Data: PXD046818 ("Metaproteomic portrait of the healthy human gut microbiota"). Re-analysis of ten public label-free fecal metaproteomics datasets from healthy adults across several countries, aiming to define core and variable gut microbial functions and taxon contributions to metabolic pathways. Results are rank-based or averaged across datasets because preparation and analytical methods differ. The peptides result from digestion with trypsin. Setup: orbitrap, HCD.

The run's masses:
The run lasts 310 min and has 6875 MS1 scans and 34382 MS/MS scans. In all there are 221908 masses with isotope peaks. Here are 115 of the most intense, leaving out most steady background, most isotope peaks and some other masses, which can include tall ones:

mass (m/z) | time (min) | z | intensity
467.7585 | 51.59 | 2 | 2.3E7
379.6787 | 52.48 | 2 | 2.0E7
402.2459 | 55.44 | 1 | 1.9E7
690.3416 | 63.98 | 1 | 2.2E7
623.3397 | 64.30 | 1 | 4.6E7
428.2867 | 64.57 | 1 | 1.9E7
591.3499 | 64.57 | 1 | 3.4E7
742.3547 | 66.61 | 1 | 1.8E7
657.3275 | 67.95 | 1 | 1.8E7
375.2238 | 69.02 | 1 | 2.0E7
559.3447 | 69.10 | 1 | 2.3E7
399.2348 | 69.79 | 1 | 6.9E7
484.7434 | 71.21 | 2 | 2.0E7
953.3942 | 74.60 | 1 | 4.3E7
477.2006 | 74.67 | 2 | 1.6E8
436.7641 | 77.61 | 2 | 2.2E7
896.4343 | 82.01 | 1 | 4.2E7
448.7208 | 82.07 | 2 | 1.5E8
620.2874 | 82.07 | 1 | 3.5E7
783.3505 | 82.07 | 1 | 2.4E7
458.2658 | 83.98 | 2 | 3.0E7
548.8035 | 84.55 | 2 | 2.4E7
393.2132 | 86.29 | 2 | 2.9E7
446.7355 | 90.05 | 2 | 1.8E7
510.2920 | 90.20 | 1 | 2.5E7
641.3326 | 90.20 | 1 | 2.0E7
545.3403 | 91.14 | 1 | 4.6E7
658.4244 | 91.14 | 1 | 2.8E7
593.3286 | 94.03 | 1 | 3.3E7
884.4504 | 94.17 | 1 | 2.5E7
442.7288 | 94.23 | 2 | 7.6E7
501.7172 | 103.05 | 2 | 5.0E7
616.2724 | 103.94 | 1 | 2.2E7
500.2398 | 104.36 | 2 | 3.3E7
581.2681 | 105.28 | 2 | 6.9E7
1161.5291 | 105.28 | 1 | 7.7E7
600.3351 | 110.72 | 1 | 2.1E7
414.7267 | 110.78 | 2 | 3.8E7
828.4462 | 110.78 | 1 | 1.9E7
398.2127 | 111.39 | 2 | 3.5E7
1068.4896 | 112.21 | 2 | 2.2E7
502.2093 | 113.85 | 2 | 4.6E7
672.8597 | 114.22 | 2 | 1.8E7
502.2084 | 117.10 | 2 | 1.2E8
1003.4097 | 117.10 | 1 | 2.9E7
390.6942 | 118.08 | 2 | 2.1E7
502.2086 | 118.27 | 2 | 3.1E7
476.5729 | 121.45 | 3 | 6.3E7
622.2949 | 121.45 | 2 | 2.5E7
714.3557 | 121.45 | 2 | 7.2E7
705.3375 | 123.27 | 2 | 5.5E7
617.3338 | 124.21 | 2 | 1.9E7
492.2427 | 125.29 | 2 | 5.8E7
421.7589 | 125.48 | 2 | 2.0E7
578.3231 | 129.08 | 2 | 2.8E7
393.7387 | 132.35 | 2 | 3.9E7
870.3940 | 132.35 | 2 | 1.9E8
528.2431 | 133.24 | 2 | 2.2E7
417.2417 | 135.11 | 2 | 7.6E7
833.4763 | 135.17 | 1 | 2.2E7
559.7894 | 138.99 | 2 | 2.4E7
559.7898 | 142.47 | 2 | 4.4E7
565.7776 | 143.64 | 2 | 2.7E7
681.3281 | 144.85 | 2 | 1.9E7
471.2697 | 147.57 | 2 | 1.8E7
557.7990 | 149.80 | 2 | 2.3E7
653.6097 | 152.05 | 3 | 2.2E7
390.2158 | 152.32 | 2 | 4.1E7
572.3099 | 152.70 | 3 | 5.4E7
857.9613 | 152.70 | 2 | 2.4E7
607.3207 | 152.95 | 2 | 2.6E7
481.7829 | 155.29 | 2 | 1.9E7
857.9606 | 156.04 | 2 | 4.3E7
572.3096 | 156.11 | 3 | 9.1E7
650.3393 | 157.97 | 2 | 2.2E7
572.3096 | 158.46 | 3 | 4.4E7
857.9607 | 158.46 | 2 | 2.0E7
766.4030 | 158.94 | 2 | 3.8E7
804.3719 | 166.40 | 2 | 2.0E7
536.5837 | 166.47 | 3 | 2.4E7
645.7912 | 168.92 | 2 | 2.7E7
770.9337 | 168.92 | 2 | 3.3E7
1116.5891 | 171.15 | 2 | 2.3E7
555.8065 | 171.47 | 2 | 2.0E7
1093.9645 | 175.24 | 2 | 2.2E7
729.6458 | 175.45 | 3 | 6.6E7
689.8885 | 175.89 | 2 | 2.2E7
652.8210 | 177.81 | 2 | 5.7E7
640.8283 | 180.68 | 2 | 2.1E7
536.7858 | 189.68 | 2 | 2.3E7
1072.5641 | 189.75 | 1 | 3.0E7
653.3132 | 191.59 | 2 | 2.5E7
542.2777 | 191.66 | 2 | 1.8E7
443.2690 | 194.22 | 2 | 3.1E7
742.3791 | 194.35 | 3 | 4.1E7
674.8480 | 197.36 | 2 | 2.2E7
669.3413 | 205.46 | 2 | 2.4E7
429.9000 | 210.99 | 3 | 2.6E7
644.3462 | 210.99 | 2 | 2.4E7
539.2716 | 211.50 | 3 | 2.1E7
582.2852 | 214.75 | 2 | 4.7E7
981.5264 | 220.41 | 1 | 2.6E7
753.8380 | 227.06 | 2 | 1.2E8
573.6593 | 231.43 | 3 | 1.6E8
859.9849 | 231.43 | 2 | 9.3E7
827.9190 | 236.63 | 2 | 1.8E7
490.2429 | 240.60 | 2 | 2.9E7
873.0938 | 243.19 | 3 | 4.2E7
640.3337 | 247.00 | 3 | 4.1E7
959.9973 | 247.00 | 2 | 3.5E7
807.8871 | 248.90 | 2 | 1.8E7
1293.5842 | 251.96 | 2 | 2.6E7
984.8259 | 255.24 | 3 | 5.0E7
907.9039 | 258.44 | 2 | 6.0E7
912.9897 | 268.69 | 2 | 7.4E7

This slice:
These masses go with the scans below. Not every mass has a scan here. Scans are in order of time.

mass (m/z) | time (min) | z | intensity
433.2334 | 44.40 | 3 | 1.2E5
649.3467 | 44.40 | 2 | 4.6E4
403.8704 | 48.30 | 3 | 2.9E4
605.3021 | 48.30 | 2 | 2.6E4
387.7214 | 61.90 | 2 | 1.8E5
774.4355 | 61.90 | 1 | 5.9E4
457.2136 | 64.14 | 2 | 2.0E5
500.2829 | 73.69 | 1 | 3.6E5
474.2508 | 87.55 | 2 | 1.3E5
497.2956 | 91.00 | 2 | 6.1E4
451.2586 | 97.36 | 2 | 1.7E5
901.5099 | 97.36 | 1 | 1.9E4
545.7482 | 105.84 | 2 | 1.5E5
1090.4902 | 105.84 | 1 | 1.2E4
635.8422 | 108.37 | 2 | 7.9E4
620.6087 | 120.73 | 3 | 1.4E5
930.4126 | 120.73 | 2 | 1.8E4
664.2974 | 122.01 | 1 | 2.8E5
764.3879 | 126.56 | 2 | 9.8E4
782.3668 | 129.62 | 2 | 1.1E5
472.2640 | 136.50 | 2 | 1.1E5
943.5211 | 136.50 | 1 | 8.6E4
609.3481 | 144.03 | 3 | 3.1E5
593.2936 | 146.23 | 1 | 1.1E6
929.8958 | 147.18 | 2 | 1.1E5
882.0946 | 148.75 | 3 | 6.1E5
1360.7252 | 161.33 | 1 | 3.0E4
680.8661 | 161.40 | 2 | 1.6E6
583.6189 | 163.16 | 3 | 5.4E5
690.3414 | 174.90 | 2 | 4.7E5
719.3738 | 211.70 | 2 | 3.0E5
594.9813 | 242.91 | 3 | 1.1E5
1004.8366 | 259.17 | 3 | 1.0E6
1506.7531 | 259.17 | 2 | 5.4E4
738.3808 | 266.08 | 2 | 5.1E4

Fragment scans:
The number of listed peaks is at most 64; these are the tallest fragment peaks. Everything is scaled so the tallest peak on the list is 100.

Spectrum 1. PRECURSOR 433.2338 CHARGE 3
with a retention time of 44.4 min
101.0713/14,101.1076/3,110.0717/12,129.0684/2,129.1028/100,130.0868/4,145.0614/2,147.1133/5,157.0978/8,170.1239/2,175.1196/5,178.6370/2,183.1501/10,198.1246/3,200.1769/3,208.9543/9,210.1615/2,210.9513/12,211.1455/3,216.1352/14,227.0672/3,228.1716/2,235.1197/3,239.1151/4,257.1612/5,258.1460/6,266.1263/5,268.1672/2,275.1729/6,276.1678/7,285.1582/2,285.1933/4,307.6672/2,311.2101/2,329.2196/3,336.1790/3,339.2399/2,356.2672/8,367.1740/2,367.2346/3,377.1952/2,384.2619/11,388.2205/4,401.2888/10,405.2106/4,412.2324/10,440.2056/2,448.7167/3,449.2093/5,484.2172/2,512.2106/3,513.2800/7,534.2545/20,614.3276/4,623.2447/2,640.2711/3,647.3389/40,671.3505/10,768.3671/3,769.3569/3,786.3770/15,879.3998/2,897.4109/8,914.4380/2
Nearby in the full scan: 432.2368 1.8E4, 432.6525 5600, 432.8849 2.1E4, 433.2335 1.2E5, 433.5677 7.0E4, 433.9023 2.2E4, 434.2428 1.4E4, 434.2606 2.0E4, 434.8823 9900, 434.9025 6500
Explained peaks:
147.1133  y1 +K
275.1729  y2 +Q
412.2324  y3 +H
513.2800  y4 +T
614.3276  y5 +T
307.6672  y5^2
671.3505  y6 +G
336.1790  y6^2
786.3770  y7 +N[+0.9840]
914.4380  y8 +Q
228.1716  b2 +KV
285.1933  b3 +G
384.2619  b4 +V
129.1028  y1-H2O
130.0868  y1-NH3
257.1612  y2-H2O
258.1460  y2-NH3
768.3671  y7-H2O
769.3569  y7-NH3
897.4109  y8-NH3
448.7167  y8-H2O^2
449.2093  y8-NH3^2
210.1615  b2-H2O
211.1455  b2-NH3
268.1672  b3-NH3
367.2346  b4-NH3
101.1076  a1
200.1769  a2
356.2672  a4
285.1582  internal-GVQ
367.1740  internal-THQ
101.0713  imm. Q
110.0717  imm. H
ID: KVGVQN[+0.9840]GTTHQK
ID confidence: confident, 99%

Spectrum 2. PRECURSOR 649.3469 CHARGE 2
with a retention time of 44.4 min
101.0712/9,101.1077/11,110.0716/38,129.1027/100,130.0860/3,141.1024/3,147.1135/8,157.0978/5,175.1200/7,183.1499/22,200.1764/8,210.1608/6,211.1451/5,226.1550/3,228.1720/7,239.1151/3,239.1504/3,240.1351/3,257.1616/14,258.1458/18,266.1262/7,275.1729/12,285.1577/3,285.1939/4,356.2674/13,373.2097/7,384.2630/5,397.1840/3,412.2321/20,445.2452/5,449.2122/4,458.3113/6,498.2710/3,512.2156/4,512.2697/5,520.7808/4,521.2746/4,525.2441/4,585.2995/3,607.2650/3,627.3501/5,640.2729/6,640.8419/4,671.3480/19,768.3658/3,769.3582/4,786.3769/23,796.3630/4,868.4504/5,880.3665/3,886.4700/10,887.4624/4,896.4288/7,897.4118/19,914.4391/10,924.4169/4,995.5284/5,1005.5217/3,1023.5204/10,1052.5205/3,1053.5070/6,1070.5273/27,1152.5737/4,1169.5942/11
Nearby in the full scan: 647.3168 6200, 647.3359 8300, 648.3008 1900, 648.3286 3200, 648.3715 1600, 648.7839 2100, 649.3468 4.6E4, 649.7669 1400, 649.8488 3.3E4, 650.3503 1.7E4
The same neutral mass as scan 1, at another charge and at about the same time. The peaks in common include that scan's b3, b4, y1, y2, y3, y6, y7 and y8.
Explained peaks:
147.1135  y1 +K
275.1729  y2 +Q
412.2321  y3 +H
671.3480  y6 +GTT
786.3769  y7 +N[+0.9840]
914.4391  y8 +Q
1070.5273  y10 +GV
1169.5942  y11 +V
585.2995  y11^2
228.1720  b2 +KV
285.1939  b3 +G
384.2630  b4 +V
627.3501  b6 +QN[+0.9840]
886.4700  b9 +GTT
1023.5204  b10 +H
512.2697  b10^2
129.1027  y1-H2O
130.0860  y1-NH3
257.1616  y2-H2O
258.1458  y2-NH3
768.3658  y7-H2O
769.3582  y7-NH3
896.4288  y8-H2O
897.4118  y8-NH3
449.2122  y8-NH3^2
1052.5205  y10-H2O
1053.5070  y10-NH3
1152.5737  y11-NH3
210.1608  b2-H2O
211.1451  b2-NH3
868.4504  b9-H2O
1005.5217  b10-H2O
101.1077  a1
200.1764  a2
356.2674  a4
995.5284  a10
640.8419  precursor-NH3^2
157.0978  internal-VG
239.1151  internal-TH
266.1262  internal-HQ
285.1577  internal-GVQ
397.1840  internal-GTTH
101.0712  imm. Q
110.0716  imm. H
ID: KVGVQN[+0.9840]GTTHQK
ID confidence: confident, 99%

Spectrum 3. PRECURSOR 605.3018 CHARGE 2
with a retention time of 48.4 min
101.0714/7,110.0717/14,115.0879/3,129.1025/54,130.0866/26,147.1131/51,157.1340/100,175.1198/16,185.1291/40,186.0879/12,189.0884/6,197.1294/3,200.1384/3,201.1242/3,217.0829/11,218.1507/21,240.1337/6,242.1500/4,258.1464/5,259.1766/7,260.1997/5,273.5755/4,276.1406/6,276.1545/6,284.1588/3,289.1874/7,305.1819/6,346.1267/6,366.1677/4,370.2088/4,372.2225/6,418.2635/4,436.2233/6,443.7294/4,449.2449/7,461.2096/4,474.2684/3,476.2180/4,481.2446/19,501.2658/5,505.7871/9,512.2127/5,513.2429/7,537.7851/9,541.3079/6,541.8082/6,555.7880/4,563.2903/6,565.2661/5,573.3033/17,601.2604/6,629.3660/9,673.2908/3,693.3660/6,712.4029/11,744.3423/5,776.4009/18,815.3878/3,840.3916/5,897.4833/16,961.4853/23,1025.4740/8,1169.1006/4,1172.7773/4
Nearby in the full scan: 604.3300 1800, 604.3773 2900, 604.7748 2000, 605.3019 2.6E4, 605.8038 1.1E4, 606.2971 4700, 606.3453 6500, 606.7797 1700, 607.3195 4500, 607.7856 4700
Explained peaks:
147.1131  y1 +K
218.1507  y2 +A
289.1874  y3 +A
436.2233  y4 +M[+15.9949]
565.2661  y5 +E
693.3660  y6 +K
840.3916  y7 +M[+15.9949]
1025.4740  y9 +GQ
513.2429  y9^2
185.1291  b2 +AL
242.1500  b3 +G
370.2088  b4 +Q
461.2096  b8^2
129.1025  y1-H2O
130.0866  y1-NH3
200.1384  y2-H2O
201.1242  y2-NH3
372.2225  y4-CH4SO
501.2658  y5-CH4SO
629.3660  y6-CH4SO
776.4009  y7-CH4SO
476.2180  y8-NH3^2
961.4853  y9-CH4SO
481.2446  y9-CH4SO^2
157.1340  a2
573.3033  precursor-CH4SO^2
186.0879  internal-GQ
240.1337  internal-KE-H2O
258.1464  internal-KE
276.1406  internal-M[+15.9949]K
101.0714  imm. Q
ID: ALGQM[+15.9949]KEM[+15.9949]AAK
ID confidence: confident, 99%

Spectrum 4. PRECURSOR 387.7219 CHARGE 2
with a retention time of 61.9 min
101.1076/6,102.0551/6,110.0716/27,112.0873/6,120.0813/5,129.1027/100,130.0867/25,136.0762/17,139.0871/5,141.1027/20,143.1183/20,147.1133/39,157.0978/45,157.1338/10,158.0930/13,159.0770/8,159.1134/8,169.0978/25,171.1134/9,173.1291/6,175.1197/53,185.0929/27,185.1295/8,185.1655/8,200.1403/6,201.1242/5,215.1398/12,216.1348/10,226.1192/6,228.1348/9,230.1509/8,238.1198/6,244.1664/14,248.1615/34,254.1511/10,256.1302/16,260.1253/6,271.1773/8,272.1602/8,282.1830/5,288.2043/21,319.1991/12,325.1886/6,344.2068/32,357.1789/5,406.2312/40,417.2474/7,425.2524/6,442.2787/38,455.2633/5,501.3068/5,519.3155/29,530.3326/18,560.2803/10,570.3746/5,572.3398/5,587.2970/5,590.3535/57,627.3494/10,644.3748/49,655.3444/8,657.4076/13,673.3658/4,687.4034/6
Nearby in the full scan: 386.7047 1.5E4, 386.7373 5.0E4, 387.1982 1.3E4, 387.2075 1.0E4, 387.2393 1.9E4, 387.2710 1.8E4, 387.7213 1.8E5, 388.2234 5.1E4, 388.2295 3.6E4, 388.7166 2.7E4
Explained peaks:
147.1133  y1 +K
248.1615  y2 +T
319.1991  y3 +A
406.2312  y4 +S
519.3155  y5 +I
590.3535  y6 +A
687.4034  y7 +P
344.2068  y7^2
185.0929  b2 +SP
256.1302  b3 +A
129.1027  y1-H2O
130.0867  y1-NH3
230.1509  y2-H2O
501.3068  y5-H2O
572.3398  y6-H2O
238.1198  b3-H2O
157.0978  a2
228.1348  a3
254.1511  internal-AIS-H2O
260.1253  internal-SAT
272.1602  internal-AIS
282.1830  internal-PAI
101.1076  imm. K
ID: SPAISATK
ID confidence: confident, 99%

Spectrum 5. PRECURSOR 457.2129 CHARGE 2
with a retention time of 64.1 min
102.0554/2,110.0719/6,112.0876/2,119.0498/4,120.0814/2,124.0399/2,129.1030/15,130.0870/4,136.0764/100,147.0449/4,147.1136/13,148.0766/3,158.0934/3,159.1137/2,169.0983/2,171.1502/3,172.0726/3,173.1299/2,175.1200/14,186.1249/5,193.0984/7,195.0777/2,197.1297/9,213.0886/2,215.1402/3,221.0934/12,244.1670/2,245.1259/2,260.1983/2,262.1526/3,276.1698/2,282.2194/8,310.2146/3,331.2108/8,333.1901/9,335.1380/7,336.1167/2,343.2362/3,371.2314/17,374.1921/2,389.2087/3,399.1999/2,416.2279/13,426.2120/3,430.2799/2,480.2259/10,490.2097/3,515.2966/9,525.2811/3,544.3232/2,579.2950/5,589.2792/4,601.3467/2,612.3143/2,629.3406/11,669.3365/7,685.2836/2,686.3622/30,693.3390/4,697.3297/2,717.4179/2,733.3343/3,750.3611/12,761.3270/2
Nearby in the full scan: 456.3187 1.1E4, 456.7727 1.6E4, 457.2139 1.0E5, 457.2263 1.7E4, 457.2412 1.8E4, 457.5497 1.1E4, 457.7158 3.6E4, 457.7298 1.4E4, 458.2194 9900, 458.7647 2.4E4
Explained peaks:
175.1200  y1 +R
262.1526  y2 +S
333.1901  y3 +A
480.2259  y4 +M[+15.9949]
579.2950  y5 +V
693.3390  y6 +N
750.3611  y7 +G
221.0934  b2 +YG
335.1380  b3 +N
158.0934  y1-NH3
245.1259  y2-NH3
416.2279  y4-CH4SO
515.2966  y5-CH4SO
629.3406  y6-CH4SO
686.3622  y7-CH4SO
733.3343  y7-NH3
193.0984  a2
172.0726  internal-GN
112.0876  imm. R-NH3
136.0764  imm. Y
ID: YGNVM[+15.9949]ASR
ID confidence: confident, 99%

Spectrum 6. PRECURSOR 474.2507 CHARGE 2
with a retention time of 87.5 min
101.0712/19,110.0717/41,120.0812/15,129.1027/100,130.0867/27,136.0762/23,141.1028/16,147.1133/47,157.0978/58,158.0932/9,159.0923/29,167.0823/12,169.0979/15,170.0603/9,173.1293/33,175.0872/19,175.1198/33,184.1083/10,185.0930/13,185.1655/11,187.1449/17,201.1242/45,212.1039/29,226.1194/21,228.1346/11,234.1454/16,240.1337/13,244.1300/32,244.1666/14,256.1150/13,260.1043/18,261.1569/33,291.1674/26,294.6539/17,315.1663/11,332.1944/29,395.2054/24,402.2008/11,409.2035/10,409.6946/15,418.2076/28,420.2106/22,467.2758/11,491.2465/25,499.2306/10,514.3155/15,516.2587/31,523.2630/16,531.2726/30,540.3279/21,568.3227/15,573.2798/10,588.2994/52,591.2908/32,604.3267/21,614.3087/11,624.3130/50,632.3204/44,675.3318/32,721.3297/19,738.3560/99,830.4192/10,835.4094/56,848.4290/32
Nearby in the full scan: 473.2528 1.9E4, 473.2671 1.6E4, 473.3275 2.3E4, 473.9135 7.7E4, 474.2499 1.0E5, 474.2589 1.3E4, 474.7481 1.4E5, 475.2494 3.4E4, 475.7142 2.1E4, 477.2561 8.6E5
Explained peaks:
147.1133  y1 +K
261.1569  y2 +N
332.1944  y3 +A
591.2908  y5 +GW[+15.9949]
848.4290  y8 +GSL
157.0978  b2 +VG
244.1300  b3 +S
130.0867  y1-NH3
315.1663  y3-NH3
516.2587  y4-H2O
830.4192  y8-H2O
226.1194  b3-H2O
129.1027  a2
159.0923  imm. W
ID: VGSLGW[+15.9949]ANK
ID confidence: leaning, 75%

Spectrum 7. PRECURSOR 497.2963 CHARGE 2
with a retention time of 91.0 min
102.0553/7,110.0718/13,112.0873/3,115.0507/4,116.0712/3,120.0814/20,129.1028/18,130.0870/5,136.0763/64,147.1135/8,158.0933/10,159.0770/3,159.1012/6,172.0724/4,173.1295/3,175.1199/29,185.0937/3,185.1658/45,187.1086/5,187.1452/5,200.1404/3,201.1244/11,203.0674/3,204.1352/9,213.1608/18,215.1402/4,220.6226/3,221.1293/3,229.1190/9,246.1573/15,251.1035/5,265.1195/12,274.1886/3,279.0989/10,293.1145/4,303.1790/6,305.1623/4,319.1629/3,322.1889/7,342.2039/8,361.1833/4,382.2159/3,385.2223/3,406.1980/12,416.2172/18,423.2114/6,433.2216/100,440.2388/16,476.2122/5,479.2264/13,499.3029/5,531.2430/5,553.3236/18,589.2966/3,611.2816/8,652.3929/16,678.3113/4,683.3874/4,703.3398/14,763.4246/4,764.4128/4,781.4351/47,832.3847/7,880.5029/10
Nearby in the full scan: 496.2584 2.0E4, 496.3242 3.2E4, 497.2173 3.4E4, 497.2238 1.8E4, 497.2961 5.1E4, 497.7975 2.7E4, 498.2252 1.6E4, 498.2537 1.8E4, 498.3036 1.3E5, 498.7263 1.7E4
Explained peaks:
175.1199  y1 +R
303.1790  y2 +Q
440.2388  y3 +H
553.3236  y4 +I
652.3929  y5 +V
781.4351  y6 +E
880.5029  y7 +V
213.1608  b2 +LV
342.2039  b3 +E
158.0933  y1-NH3
423.2114  y3-NH3
763.4246  y6-H2O
764.4128  y6-NH3
382.2159  y6-H2O^2
185.1658  a2
102.0553  imm. E
110.0718  imm. H
112.0873  imm. R-NH3
ID: LVEVIHQR
ID confidence: confident, 99%

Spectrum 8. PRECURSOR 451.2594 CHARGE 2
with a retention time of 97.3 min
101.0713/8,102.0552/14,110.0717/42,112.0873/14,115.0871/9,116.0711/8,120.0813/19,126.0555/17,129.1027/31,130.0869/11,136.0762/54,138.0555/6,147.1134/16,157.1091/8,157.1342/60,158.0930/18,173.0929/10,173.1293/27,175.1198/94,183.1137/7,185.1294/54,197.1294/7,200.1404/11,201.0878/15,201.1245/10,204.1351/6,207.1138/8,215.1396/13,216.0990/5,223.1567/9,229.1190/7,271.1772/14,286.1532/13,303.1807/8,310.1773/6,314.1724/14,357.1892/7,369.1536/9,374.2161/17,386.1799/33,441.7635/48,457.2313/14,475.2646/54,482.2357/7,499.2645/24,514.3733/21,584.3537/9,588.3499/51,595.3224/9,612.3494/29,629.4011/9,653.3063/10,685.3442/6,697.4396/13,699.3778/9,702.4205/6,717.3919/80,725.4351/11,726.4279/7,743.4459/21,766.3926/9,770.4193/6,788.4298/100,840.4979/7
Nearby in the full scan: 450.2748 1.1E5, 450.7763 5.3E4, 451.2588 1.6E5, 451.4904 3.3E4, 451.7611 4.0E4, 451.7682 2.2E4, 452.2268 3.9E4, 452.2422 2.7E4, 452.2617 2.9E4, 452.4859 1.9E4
Explained peaks:
175.1198  y1 +R
303.1807  y2 +Q
374.2161  y3 +A
475.2646  y4 +T
588.3499  y5 +L
717.3919  y6 +E
788.4298  y7 +A
185.1294  b2 +IA
314.1724  b3 +E
157.1091  y1-H2O
158.0930  y1-NH3
286.1532  y2-NH3
357.1892  y3-NH3
699.3778  y6-H2O
770.4193  y7-H2O
157.1342  a2
173.0929  internal-TA
197.1294  internal-LT-H2O
201.0878  internal-AE
215.1396  internal-LT
101.0713  imm. Q
102.0552  imm. E
112.0873  imm. R-NH3
ID: IAELTAQR
ID confidence: confident, 99%

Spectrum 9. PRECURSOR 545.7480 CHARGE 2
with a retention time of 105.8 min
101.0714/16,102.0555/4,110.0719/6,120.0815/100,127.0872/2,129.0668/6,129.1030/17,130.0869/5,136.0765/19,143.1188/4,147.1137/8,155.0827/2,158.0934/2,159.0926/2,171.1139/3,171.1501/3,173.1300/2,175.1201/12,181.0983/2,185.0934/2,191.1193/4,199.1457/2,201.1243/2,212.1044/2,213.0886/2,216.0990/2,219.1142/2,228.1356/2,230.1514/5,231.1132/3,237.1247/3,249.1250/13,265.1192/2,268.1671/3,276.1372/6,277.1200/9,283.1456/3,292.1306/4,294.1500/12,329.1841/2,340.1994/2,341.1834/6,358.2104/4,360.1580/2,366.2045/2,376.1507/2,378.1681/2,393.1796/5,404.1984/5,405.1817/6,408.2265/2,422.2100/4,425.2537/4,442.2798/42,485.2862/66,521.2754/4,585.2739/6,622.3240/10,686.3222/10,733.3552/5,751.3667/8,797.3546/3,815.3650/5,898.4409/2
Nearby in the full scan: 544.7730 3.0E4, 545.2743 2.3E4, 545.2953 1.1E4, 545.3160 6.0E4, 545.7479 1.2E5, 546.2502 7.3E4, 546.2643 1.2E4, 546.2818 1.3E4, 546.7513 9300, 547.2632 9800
Explained peaks:
147.1137  y1 +K
294.1500  y2 +M[+15.9949]
422.2100  y3 +Q
585.2739  y4 +Y
686.3222  y5 +T
815.3650  y6 +E
129.0668  b2 +GA
276.1372  b3 +F
405.1817  b4 +E
797.3546  b7 +TYQ
129.1030  y1-H2O
130.0869  y1-NH3
230.1514  y2-CH4SO
277.1200  y2-NH3
358.2104  y3-CH4SO
404.1984  y3-H2O
521.2754  y4-CH4SO
622.3240  y5-CH4SO
751.3667  y6-CH4SO
898.4409  y7-CH4SO
101.0714  a2
191.1193  internal-AF-CO
219.1142  internal-AF
237.1247  internal-TY-CO
265.1192  internal-TY
292.1306  internal-YQ
360.1580  internal-FET-H2O
378.1681  internal-FET
393.1796  internal-TYQ
102.0555  imm. E
120.0815  imm. F
136.0765  imm. Y
ID: GAFETYQM[+15.9949]K
ID confidence: confident, 99%

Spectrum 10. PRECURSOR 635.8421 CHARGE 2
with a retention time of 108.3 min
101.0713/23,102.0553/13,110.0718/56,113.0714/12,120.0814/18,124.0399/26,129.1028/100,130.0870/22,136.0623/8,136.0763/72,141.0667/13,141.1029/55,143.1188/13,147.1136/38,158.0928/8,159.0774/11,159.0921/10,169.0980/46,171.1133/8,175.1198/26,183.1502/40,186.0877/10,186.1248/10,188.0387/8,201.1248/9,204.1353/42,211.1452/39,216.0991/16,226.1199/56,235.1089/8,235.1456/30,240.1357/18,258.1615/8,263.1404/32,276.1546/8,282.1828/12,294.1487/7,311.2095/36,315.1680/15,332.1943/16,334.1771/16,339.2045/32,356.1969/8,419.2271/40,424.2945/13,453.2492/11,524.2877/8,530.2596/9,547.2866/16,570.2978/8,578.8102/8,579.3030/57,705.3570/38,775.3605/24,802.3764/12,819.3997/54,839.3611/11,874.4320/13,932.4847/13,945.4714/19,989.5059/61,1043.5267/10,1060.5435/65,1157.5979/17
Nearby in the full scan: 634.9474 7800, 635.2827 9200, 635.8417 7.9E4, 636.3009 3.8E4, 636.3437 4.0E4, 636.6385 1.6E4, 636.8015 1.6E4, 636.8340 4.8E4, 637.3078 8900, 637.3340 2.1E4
Explained peaks:
147.1136  y1 +K
204.1353  y2 +G
332.1943  y3 +Q
419.2271  y4 +S
547.2866  y5 +Q
705.3570  y7 +AS
819.3997  y8 +N
932.4847  y9 +L
989.5059  y10 +G
1060.5435  y11 +A
1157.5979  y12 +P
579.3030  y12^2
211.1452  b2 +LP
282.1828  b3 +A
339.2045  b4 +G
129.1028  y1-H2O
130.0870  y1-NH3
186.1248  y2-H2O
315.1680  y3-NH3
530.2596  y5-NH3
802.3764  y8-NH3
1043.5267  y11-NH3
570.2978  y12-H2O^2
183.1502  a2
311.2095  a4
141.0667  internal-AS-H2O
141.1029  internal-PA-CO
143.1188  internal-GL-CO
158.0928  internal-NA-CO
159.0774  internal-AS
169.0980  internal-PA
171.1133  internal-GL
186.0877  internal-NA
216.0991  internal-SQ
226.1199  internal-PAG
356.1969  internal-AGLN
453.2492  internal-PAGLN
524.2877  internal-PAGLNA
101.0713  imm. Q
ID: LPAGLNASQSQGK
ID confidence: confident, 99%

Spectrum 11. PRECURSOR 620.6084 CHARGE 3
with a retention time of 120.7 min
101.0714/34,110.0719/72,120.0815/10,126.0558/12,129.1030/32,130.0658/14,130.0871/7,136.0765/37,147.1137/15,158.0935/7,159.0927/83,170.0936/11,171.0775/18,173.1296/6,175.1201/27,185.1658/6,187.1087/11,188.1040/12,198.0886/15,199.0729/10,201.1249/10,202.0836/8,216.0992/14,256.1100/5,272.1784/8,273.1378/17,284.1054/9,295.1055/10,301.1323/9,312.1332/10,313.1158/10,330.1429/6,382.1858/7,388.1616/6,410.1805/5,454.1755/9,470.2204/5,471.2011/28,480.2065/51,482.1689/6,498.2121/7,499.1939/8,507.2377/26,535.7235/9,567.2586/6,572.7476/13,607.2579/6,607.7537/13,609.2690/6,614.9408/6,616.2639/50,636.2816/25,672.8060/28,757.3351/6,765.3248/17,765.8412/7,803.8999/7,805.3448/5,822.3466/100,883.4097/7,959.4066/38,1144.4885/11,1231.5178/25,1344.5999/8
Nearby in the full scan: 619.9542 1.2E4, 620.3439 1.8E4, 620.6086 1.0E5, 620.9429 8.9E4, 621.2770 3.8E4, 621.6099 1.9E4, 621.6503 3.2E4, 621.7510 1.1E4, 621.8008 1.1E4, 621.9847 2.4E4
Explained peaks:
175.1201  y1 +R
507.2377  y5
636.2816  y6 +E
765.3248  y7 +E
822.3466  y8 +G
959.4066  y9 +H
480.2065  y9^2
1144.4885  y11 +GQ
572.7476  y11^2
1231.5178  y12 +S
616.2639  y12^2
1344.5999  y13 +L
672.8060  y13^2
765.8412  y14^2 +W
216.0992  b2 +QS
330.1429  b3 +N
158.0935  y1-NH3
471.2011  y9-H2O^2
535.7235  y10-NH3^2
607.2579  y12-H2O^2
607.7537  y12-NH3^2
757.3351  y14-NH3^2
198.0886  b2-H2O
199.0729  b2-NH3
312.1332  b3-H2O
313.1158  b3-NH3
498.2121  b4-H2O
499.1939  b4-NH3
883.4097  b8-H2O
101.0714  a1
188.1040  a2
614.9408  precursor-NH3^3
173.1296  internal-LS-CO
201.1249  internal-LS
202.0836  internal-SN
273.1378  internal-NW-CO
301.1323  internal-NW
388.1616  internal-SNW
410.1805  internal-SGQH
110.0719  imm. H
159.0927  imm. W
ID: QSNWLSGQHGEEGGSMR
ID confidence: confident, 99%

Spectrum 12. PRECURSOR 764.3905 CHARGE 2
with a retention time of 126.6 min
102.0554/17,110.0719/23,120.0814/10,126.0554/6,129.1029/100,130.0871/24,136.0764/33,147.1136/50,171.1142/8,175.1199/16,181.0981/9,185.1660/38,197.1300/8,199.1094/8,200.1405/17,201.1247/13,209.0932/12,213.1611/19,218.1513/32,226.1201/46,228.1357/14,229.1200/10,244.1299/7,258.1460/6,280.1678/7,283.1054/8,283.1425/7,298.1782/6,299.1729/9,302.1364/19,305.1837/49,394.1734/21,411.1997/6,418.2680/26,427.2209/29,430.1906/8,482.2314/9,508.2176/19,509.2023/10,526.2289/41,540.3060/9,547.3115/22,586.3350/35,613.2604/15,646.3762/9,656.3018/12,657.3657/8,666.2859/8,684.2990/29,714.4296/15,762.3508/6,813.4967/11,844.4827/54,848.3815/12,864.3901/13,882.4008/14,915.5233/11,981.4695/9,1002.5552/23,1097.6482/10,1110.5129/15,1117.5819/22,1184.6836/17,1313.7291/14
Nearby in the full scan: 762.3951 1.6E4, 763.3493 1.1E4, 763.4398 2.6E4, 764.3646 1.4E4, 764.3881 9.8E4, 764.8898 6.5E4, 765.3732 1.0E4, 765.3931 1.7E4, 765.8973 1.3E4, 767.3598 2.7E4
Explained peaks:
147.1136  y1 +K
218.1513  y2 +A
305.1837  y3 +S
418.2680  y4 +L
547.3115  y5 +E
646.3762  y6 +V
844.4827  y8 +PT
915.5233  y9 +A
1002.5552  y10 +S
1117.5819  y11 +D
283.1054  b3 +[-17.0265]-QGN
411.1997  b4 +K
526.2289  b5 +D
613.2604  b6 +S
684.2990  b7 +A
882.4008  b9 +PT
981.4695  b10 +V
1110.5129  b11 +E
129.1029  y1-H2O
130.0871  y1-NH3
200.1405  y2-H2O
201.1247  y2-NH3
394.1734  b4-NH3
508.2176  b5-H2O
509.2023  b5-NH3
666.2859  b7-H2O
864.3901  b9-H2O
482.2314  b10-H2O^2
656.3018  a7
171.1142  internal-PT-CO
181.0981  internal-PT-H2O
199.1094  internal-PT
229.1200  internal-VE
244.1299  internal-KD
280.1678  internal-PTV-H2O
298.1782  internal-PTV
427.2209  internal-PTVE
540.3060  internal-PTVEL
102.0554  imm. E
ID: [-17.0265]-QGNKDSAPTVELSAK
ID confidence: confident, 99%

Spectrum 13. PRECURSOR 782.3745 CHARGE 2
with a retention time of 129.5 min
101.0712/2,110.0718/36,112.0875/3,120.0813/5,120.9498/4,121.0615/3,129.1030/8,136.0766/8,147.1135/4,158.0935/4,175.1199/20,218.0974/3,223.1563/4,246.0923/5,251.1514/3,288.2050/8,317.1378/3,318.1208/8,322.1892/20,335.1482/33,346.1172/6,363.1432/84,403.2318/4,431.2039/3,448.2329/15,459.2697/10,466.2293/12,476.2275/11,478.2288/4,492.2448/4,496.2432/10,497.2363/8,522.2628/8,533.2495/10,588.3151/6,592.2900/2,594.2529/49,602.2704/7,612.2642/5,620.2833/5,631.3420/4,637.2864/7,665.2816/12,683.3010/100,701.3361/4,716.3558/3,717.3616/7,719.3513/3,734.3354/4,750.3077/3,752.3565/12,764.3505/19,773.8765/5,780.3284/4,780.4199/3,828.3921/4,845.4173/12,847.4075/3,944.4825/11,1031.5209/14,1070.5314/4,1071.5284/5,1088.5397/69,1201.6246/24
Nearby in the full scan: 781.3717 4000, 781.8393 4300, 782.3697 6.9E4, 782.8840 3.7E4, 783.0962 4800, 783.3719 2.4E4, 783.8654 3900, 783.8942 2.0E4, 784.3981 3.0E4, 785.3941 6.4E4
Explained peaks:
175.1199  y1 +R
288.2050  y2 +L
459.2697  y4 +GN
588.3151  y5 +E
717.3616  y6 +E
845.4173  y7 +Q
944.4825  y8 +V
1031.5209  y9 +S
1088.5397  y10 +G
1201.6246  y11 +L
363.1432  b3 +[-17.0265]-QNH
476.2275  b4 +L
533.2495  b5 +G
620.2833  b6 +S
719.3513  b7 +V
847.4075  b8 +Q
158.0935  y1-NH3
828.3921  y7-NH3
1070.5314  y10-H2O
346.1172  b3-NH3
602.2704  b6-H2O
701.3361  b7-H2O
335.1482  a3
448.2329  a4
592.2900  a6
773.8765  precursor-NH3^2
223.1563  internal-HL-CO
251.1514  internal-HL
101.0712  imm. Q
110.0718  imm. H
112.0875  imm. R-NH3
1071.5284  y10-H2O M+1
ID: [-17.0265]-QNHLGSVQEEGNLR
ID confidence: fairly confident, 90%

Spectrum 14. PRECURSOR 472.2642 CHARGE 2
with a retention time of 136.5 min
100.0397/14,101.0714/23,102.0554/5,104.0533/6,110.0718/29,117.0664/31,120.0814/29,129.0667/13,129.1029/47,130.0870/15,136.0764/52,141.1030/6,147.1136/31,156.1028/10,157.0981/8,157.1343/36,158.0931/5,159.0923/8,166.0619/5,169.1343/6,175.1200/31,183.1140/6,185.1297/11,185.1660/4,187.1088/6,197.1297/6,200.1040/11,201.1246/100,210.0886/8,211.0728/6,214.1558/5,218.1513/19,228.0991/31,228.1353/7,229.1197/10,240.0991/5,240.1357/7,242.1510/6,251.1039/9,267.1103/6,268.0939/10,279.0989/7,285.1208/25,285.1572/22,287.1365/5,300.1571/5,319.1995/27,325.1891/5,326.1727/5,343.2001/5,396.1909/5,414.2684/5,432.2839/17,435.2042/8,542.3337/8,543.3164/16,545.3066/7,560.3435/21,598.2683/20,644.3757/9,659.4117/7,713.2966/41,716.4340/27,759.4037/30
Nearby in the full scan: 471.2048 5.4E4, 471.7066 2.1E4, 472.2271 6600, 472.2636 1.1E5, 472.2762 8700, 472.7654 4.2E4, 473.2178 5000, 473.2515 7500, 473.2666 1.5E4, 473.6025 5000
Explained peaks:
147.1136  y1 +K
218.1513  y2 +A
319.1995  y3 +T
432.2839  y4 +L
560.3435  y5 +Q
659.4117  y6 +V
716.4340  y7 +G
100.0397  b1 +[+27.9949]-A
228.0991  b2 +Q
285.1208  b3 +G
129.1029  y1-H2O
130.0870  y1-NH3
201.1246  y2-NH3
542.3337  y5-H2O
543.3164  y5-NH3
210.0886  b2-H2O
211.0728  b2-NH3
267.1103  b3-H2O
268.0939  b3-NH3
200.1040  a2
157.0981  internal-GV
214.1558  internal-QL-CO
228.1353  internal-VQ
242.1510  internal-QL
285.1572  internal-QGV
325.1891  internal-QLT-H2O
343.2001  internal-QLT
101.0714  imm. Q
ID: [+27.9949]-AQGVQLTAK
ID confidence: fairly confident, 85%

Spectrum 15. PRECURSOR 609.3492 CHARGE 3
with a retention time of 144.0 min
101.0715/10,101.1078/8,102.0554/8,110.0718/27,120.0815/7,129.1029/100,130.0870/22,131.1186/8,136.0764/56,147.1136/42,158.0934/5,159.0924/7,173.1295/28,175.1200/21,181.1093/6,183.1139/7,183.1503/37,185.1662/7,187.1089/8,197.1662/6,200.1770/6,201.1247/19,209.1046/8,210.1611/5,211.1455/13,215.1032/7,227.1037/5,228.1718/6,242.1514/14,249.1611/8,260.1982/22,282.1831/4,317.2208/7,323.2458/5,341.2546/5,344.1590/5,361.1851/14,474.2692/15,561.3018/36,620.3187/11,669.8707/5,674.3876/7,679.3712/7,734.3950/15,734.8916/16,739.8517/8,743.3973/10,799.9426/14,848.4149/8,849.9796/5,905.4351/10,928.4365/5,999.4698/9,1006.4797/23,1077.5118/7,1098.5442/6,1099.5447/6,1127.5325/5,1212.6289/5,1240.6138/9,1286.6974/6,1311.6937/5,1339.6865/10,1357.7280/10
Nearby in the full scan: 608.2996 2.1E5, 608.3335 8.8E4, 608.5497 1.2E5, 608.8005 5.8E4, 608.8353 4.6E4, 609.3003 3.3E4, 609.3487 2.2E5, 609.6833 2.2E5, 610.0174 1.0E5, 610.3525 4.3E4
Explained peaks:
147.1136  y1 +K
260.1982  y2 +L
1286.6974  y11
1357.7280  y12 +A
679.3712  y12^2
743.3973  y13^2 +Q
799.9426  y14^2 +L
228.1718  b2 +KV
341.2546  b3 +L
669.8707  b12^2
734.3950  b13^2 +E
129.1029  y1-H2O
130.0870  y1-NH3
734.8916  y13-NH3^2
210.1611  b2-H2O
211.1455  b2-NH3
323.2458  b3-H2O
101.1078  a1
200.1770  a2
344.1590  internal-QAGS
101.0715  imm. Q
102.0554  imm. E
159.0924  imm. W
ID: KVLQAGSSRPWQEVLK
ID confidence: confident, 99%
Probable co-eluting peptide: VTVEGHADERGTPEYNISLGER (4+), giving y1 175.1200, b2 201.1247, y3 361.1851, y4 474.2692, y5 561.3018, y6 674.3876

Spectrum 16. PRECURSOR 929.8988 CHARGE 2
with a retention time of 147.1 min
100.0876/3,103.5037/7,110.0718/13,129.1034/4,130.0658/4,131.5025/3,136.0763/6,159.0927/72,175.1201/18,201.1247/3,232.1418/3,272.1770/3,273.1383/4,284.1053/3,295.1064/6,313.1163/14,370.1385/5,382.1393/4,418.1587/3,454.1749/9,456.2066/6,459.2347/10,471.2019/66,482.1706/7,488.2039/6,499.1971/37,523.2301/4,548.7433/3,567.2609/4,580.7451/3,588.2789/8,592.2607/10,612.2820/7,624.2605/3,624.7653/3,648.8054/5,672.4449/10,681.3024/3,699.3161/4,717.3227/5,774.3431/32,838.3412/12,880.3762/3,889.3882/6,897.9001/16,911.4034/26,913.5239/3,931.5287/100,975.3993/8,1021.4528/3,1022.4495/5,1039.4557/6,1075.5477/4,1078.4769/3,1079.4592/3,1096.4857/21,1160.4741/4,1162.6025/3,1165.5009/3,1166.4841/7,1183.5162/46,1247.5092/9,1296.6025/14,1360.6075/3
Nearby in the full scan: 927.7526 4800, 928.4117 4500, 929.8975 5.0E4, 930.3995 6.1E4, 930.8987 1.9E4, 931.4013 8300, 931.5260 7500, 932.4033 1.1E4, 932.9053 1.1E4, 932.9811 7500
Explained peaks:
175.1201  y1 +R
523.2301  y5
838.3412  y8 +GEE
975.3993  y9 +H
488.2039  y9^2
1160.4741  y11 +GQ
580.7451  y11^2
1247.5092  y12 +S
624.2605  y12^2
1360.6075  y13 +L
313.1163  b3 +[-17.0265]-QSN
499.1971  b4 +W
612.2820  b5 +L
699.3161  b6 +S
1021.4528  b9 +GQH
1078.4769  b10 +G
459.2347  y5-CH4SO
588.2789  y6-CH4SO
717.3227  y7-CH4SO
774.3431  y8-CH4SO
911.4034  y9-CH4SO
456.2066  y9-CH4SO^2
1039.4557  y10-CH4SO
1096.4857  y11-CH4SO
548.7433  y11-CH4SO^2
1183.5162  y12-CH4SO
592.2607  y12-CH4SO^2
1296.6025  y13-CH4SO
295.1064  b3-H2O
482.1706  b4-NH3
681.3024  b6-H2O
471.2019  a4
897.9001  precursor-CH4SO^2
110.0718  imm. H
159.0927  imm. W
624.7653  y12^2 M+1
ID: [-17.0265]-QSNWLSGQHGEEGGSM[+15.9949]R
ID confidence: confident, 99%

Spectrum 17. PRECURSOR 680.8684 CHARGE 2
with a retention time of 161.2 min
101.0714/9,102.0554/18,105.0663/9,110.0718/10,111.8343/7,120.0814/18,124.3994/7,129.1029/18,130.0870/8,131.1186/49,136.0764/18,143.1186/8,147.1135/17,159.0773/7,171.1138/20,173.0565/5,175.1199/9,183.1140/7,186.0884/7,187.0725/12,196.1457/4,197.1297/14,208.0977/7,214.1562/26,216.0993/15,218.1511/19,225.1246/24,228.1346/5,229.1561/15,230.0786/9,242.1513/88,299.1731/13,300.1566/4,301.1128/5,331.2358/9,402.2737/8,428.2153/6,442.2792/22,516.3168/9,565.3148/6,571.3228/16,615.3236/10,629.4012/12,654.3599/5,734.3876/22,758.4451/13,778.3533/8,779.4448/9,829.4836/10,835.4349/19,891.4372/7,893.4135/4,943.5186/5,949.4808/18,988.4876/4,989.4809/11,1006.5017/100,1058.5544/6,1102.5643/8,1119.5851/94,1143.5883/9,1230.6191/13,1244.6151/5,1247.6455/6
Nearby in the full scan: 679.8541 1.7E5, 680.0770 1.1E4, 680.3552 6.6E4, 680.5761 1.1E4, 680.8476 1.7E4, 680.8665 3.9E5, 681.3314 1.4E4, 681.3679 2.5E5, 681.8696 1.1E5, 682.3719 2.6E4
Explained peaks:
229.1561  y2 +PI
442.2792  y4 +GR
571.3228  y5 +E
734.3876  y6 +Y
835.4349  y7 +T
949.4808  y8 +N
1006.5017  y9 +G
1119.5851  y10 +I
1247.6455  y11 +Q
242.1513  b2 +IQ
615.3236  b11^2
988.4876  y9-H2O
989.4809  y9-NH3
1102.5643  y10-NH3
1230.6191  y11-NH3
225.1246  b2-NH3
214.1562  a2
143.1186  internal-IG-CO
159.0773  internal-EG-CO
171.1138  internal-IG
187.0725  internal-EG
216.0993  internal-NT
299.1731  internal-QIG
101.0714  imm. Q
102.0554  imm. E
136.0764  imm. Y
ID: IQIGNTYEGRPI
ID confidence: confident, 99%

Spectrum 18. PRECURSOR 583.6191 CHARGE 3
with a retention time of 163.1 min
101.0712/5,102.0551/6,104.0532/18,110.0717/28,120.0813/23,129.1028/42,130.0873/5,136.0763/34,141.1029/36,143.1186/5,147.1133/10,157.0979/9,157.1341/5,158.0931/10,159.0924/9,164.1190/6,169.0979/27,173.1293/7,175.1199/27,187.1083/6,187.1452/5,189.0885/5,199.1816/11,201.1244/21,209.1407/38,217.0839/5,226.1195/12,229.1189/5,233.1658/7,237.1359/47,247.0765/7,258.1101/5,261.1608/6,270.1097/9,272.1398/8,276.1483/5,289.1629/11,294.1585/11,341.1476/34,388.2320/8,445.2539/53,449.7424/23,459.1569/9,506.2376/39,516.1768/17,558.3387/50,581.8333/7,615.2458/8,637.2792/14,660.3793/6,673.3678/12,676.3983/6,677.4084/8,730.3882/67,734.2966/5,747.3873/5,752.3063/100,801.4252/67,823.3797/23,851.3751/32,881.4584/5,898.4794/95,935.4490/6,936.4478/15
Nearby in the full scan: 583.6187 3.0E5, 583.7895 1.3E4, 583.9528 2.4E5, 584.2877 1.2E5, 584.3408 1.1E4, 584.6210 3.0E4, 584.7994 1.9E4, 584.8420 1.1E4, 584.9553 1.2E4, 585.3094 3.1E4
Explained peaks:
175.1199  y1 +R
289.1629  y3 +GG
388.2320  y4 +V
445.2539  y5 +G
558.3387  y6 +I
673.3678  y7 +D
730.3882  y8 +G
801.4252  y9 +A
898.4794  y10 +P
449.7424  y10^2
158.0931  y1-NH3
272.1398  y3-NH3
881.4584  y10-NH3
129.1028  internal-GV-CO
141.1029  internal-PA-CO
157.0979  internal-GV
169.0979  internal-PA
189.0885  internal-DT-CO
201.1244  internal-DI-CO
217.0839  internal-DT
226.1195  internal-PAG
229.1189  internal-DI
341.1476  internal-PAGD
110.0717  imm. H
ID: HLGP[+15.9949]DTDVPAGDIGVGGR
ID confidence: doubtful, 30%

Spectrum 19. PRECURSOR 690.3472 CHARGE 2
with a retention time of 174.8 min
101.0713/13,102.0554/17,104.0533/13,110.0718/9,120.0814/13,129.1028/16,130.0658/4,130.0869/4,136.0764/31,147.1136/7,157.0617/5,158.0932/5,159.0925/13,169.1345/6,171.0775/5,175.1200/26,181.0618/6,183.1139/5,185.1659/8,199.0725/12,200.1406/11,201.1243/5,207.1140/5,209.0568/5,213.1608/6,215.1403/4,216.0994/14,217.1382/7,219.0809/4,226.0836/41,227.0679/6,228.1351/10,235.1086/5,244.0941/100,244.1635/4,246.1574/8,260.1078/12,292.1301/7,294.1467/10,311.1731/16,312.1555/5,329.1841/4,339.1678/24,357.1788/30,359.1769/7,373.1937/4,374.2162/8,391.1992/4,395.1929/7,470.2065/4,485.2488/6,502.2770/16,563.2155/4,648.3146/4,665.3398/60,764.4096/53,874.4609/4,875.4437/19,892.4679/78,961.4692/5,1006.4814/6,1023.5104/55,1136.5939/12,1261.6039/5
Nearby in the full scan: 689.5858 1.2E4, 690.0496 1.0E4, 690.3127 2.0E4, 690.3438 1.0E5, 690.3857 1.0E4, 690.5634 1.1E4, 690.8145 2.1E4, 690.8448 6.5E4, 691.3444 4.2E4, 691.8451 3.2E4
Explained peaks:
175.1200  y1 +R
246.1574  y2 +A
374.2162  y3 +Q
502.2770  y4 +Q
665.3398  y5 +Y
764.4096  y6 +V
892.4679  y7 +Q
1023.5104  y8 +M
1136.5939  y9 +L
244.0941  b2 +EN
357.1788  b3 +L
158.0932  y1-NH3
485.2488  y4-NH3
648.3146  y5-NH3
875.4437  y7-NH3
226.0836  b2-H2O
227.0679  b2-NH3
339.1678  b3-H2O
470.2065  b4-H2O
102.0554  a1
216.0994  a2
329.1841  a3
200.1406  internal-NL-CO
228.1351  internal-NL
260.1078  internal-MQ
292.1301  internal-YQ
359.1769  internal-NLM
373.1937  internal-LMQ
391.1992  internal-QVY
101.0713  imm. Q
104.0533  imm. M
136.0764  imm. Y
ID: ENLMQVYQQAR
ID confidence: confident, 99%

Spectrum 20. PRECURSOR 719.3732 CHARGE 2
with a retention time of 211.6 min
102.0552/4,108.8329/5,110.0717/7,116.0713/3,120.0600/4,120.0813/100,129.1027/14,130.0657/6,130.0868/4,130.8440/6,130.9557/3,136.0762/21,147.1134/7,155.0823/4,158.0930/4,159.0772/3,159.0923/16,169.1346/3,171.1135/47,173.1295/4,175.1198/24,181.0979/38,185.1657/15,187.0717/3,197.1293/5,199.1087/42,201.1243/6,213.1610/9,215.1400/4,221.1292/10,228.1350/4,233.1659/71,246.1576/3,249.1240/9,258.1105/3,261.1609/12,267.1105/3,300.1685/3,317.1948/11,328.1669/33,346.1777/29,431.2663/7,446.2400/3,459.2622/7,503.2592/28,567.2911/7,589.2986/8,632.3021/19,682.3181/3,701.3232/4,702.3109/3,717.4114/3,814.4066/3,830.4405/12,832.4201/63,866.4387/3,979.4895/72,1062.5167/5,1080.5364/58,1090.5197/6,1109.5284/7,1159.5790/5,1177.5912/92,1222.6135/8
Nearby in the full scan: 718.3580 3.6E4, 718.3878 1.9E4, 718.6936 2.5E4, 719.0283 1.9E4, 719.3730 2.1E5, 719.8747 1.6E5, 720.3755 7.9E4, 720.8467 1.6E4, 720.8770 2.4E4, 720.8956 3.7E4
Explained peaks:
175.1198  y1 +R
246.1576  y2 +A
317.1948  y3 +A
446.2400  y4 +E
503.2592  y5 +G
632.3021  y6 +E
832.4201  y8 +LS
979.4895  y9 +F
1080.5364  y10 +T
1177.5912  y11 +P
589.2986  y11^2
261.1609  b2 +FI
459.2622  b4 +PT
158.0930  y1-NH3
300.1685  y3-NH3
701.3232  y7-H2O
702.3109  y7-NH3
814.4066  y8-H2O
1062.5167  y10-H2O
1159.5790  y11-H2O
233.1659  a2
431.2663  a4
159.0772  internal-EG-CO
171.1135  internal-PT-CO
173.1295  internal-LS-CO
181.0979  internal-PT-H2O
187.0717  internal-EG
199.1087  internal-PT
201.1243  internal-LS
221.1292  internal-TF-CO
249.1240  internal-TF
258.1105  internal-GEA
328.1669  internal-PTF-H2O
346.1777  internal-PTF
102.0552  imm. E
120.0813  imm. F
ID: FIPTFLSEGEAAR
ID confidence: confident, 99%

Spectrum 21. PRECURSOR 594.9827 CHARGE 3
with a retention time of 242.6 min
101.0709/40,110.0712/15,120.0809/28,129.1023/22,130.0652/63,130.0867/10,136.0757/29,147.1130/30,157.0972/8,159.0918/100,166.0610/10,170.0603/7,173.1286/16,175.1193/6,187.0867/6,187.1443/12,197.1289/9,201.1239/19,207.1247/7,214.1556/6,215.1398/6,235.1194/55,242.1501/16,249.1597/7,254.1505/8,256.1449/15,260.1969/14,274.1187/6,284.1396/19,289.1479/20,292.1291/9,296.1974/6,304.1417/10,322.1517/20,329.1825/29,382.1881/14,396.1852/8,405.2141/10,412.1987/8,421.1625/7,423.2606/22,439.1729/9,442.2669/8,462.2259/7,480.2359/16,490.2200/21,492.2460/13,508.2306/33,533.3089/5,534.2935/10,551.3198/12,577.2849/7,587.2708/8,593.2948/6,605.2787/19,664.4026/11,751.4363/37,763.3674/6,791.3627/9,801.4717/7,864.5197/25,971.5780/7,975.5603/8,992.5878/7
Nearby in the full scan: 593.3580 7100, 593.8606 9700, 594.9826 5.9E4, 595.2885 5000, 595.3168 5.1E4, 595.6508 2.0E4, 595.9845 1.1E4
Explained peaks:
147.1130  y1 +K
260.1969  y2 +L
423.2606  y3 +Y
551.3198  y4 +Q
664.4026  y5 +L
751.4363  y6 +S
864.5197  y7 +I
992.5878  y8 +Q
235.1194  b2 +PH
322.1517  b3 +S
508.2306  b4 +W
605.2787  b5 +P
791.3627  b6 +W
396.1852  b6^2
129.1023  y1-H2O
130.0867  y1-NH3
533.3089  y4-H2O
534.2935  y4-NH3
975.5603  y8-NH3
304.1417  b3-H2O
490.2200  b4-H2O
587.2708  b5-H2O
207.1247  a2
480.2359  a4
577.2849  a5
763.3674  a6
173.1286  internal-IS-CO
201.1239  internal-IS
214.1556  internal-QI-CO
242.1501  internal-QI
256.1449  internal-WP-CO
274.1187  internal-SW
284.1396  internal-WP
292.1291  internal-QY
329.1825  internal-QIS
405.2141  internal-LQY
412.1987  internal-PWQ
442.2669  internal-QISL
492.2460  internal-SLQY
101.0709  imm. Q
110.0712  imm. H
136.0757  imm. Y
159.0918  imm. W
ID: PHSWPWQISLQYLK
ID confidence: confident, 99%

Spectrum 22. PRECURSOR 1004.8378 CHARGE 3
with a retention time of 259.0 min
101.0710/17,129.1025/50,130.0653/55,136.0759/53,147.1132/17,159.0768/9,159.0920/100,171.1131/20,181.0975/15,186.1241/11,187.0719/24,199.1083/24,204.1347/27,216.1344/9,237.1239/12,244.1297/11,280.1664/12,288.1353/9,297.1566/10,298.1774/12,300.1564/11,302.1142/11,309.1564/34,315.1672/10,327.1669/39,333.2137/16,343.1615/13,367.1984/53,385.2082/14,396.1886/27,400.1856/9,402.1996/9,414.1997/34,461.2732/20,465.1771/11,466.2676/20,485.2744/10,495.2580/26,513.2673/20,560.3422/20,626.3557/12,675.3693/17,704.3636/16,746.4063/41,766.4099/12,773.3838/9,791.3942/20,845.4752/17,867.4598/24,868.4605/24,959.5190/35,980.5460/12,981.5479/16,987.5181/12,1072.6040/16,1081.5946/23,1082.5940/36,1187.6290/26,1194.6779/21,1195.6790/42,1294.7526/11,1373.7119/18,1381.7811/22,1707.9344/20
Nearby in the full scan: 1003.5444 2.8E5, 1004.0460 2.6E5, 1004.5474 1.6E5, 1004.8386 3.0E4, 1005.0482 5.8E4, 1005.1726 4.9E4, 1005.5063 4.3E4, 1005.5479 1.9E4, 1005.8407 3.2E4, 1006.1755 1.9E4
Explained peaks:
147.1132  y1 +K
333.2137  y3 +SV
461.2732  y4 +Q
560.3422  y5 +V
675.3693  y6 +D
746.4063  y7 +A
845.4752  y8 +V
959.5190  y9 +N
1072.6040  y10 +I
1187.6290  y11 +D
1373.7119  y12 +W
704.3636  b6
791.3942  b7 +S
987.5181  b9 +PV
129.1025  y1-H2O
773.3838  b7-H2O
280.1664  internal-PTV-H2O
297.1566  internal-VQS-H2O
298.1774  internal-PTV
315.1672  internal-VQS
343.1615  internal-DIN
385.2082  internal-PTVS
400.1856  internal-NVAD
414.1997  internal-ADVQ
465.1771  internal-YWD
101.0710  imm. Q
136.0759  imm. Y
159.0920  imm. W
ID: YDKPTVSPVTTWTYWDINVADVQSVK
ID confidence: confident, 99%
Probable co-eluting peptide: DAIPTQSVLTITSNVVYGK (2+), giving b2 187.0719, y2 204.1347, b3 300.1564, y3 367.1984, y4 466.2676, y7 766.4099, y8 867.4598, y9 980.5460, y10 1081.5946, y11 1194.6779

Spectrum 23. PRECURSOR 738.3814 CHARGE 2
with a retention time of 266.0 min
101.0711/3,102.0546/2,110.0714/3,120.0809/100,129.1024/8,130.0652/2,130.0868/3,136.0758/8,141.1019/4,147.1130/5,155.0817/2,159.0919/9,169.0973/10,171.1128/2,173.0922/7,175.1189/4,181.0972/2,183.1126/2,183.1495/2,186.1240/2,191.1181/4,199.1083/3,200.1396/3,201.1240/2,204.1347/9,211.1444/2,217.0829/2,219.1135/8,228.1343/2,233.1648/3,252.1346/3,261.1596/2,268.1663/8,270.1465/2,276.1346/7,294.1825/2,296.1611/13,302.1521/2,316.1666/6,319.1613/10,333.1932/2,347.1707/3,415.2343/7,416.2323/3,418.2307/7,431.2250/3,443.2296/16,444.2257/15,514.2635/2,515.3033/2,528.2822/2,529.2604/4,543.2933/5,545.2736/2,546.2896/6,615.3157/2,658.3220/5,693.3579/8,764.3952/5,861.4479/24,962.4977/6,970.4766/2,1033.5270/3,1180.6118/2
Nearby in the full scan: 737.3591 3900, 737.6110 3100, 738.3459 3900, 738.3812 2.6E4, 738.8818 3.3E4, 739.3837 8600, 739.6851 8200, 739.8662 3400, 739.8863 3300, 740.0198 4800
Explained peaks:
147.1130  y1 +K
204.1347  y2 +G
319.1613  y3 +D
418.2307  y4 +V
546.2896  y5 +Q
693.3579  y6 +F
764.3952  y7 +A
861.4479  y8 +P
431.2250  y8^2
962.4977  y9 +T
1033.5270  y10 +A
1180.6118  y11 +F
296.1611  b3 +[-17.0265]-QAI
443.2296  b4 +F
514.2635  b5 +A
615.3157  b6 +T
129.1024  y1-H2O
130.0868  y1-NH3
186.1240  y2-H2O
528.2822  y5-H2O
529.2604  y5-NH3
155.0817  a2
268.1663  a3
415.2343  a4
141.1019  internal-PA-CO
169.0973  internal-PA
171.1128  internal-TP-CO
173.0922  internal-AT
181.0972  internal-TP-H2O
191.1181  internal-FA-CO
199.1083  internal-TP
200.1396  internal-QV-CO
219.1135  internal-FA
228.1343  internal-QV
233.1648  internal-IF-CO
252.1346  internal-ATP-H2O
261.1596  internal-IF
270.1465  internal-ATP
276.1346  internal-FQ
316.1666  internal-PAF
347.1707  internal-AFQ
444.2257  internal-PAFQ
543.2933  internal-PAFQV
658.3220  internal-PAFQVD
101.0711  imm. Q
120.0809  imm. F
ID: [-17.0265]-QAIFATPAFQVDGK
ID confidence: confident, 99%

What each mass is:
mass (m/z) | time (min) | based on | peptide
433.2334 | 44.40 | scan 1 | KVGVQN[+0.9840]GTTHQK
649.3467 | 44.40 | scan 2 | KVGVQN[+0.9840]GTTHQK
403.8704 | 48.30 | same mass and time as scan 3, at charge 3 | ALGQM[+15.9949]KEM[+15.9949]AAK
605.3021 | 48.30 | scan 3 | ALGQM[+15.9949]KEM[+15.9949]AAK
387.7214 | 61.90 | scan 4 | SPAISATK
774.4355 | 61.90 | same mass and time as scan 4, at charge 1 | SPAISATK
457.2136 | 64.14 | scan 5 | YGNVM[+15.9949]ASR
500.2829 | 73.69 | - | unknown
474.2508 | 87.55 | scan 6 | VGSLGW[+15.9949]ANK (uncertain)
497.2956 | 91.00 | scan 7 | LVEVIHQR
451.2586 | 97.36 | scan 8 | IAELTAQR
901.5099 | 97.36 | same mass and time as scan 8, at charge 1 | IAELTAQR
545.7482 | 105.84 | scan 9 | GAFETYQM[+15.9949]K
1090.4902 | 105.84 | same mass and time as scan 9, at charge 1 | GAFETYQM[+15.9949]K
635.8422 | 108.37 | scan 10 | LPAGLNASQSQGK
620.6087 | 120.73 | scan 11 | QSNWLSGQHGEEGGSMR
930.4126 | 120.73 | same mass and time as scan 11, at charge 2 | QSNWLSGQHGEEGGSMR
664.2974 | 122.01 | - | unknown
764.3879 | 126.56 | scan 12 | [-17.0265]-QGNKDSAPTVELSAK
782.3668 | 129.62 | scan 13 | [-17.0265]-QNHLGSVQEEGNLR
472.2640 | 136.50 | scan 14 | [+27.9949]-AQGVQLTAK
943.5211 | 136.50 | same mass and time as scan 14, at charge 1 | [+27.9949]-AQGVQLTAK
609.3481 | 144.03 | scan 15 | KVLQAGSSRPWQEVLK
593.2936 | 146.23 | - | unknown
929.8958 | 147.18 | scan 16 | [-17.0265]-QSNWLSGQHGEEGGSM[+15.9949]R
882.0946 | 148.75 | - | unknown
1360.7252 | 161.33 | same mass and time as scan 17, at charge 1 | IQIGNTYEGRPI
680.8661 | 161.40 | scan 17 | IQIGNTYEGRPI
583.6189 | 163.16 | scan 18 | HLGP[+15.9949]DTDVPAGDIGVGGR (only a guess)
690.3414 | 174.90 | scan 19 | ENLMQVYQQAR
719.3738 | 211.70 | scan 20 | FIPTFLSEGEAAR
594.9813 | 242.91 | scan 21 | PHSWPWQISLQYLK
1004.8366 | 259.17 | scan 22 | YDKPTVSPVTTWTYWDINVADVQSVK
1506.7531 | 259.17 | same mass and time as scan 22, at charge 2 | YDKPTVSPVTTWTYWDINVADVQSVK
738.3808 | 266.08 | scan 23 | [-17.0265]-QAIFATPAFQVDGK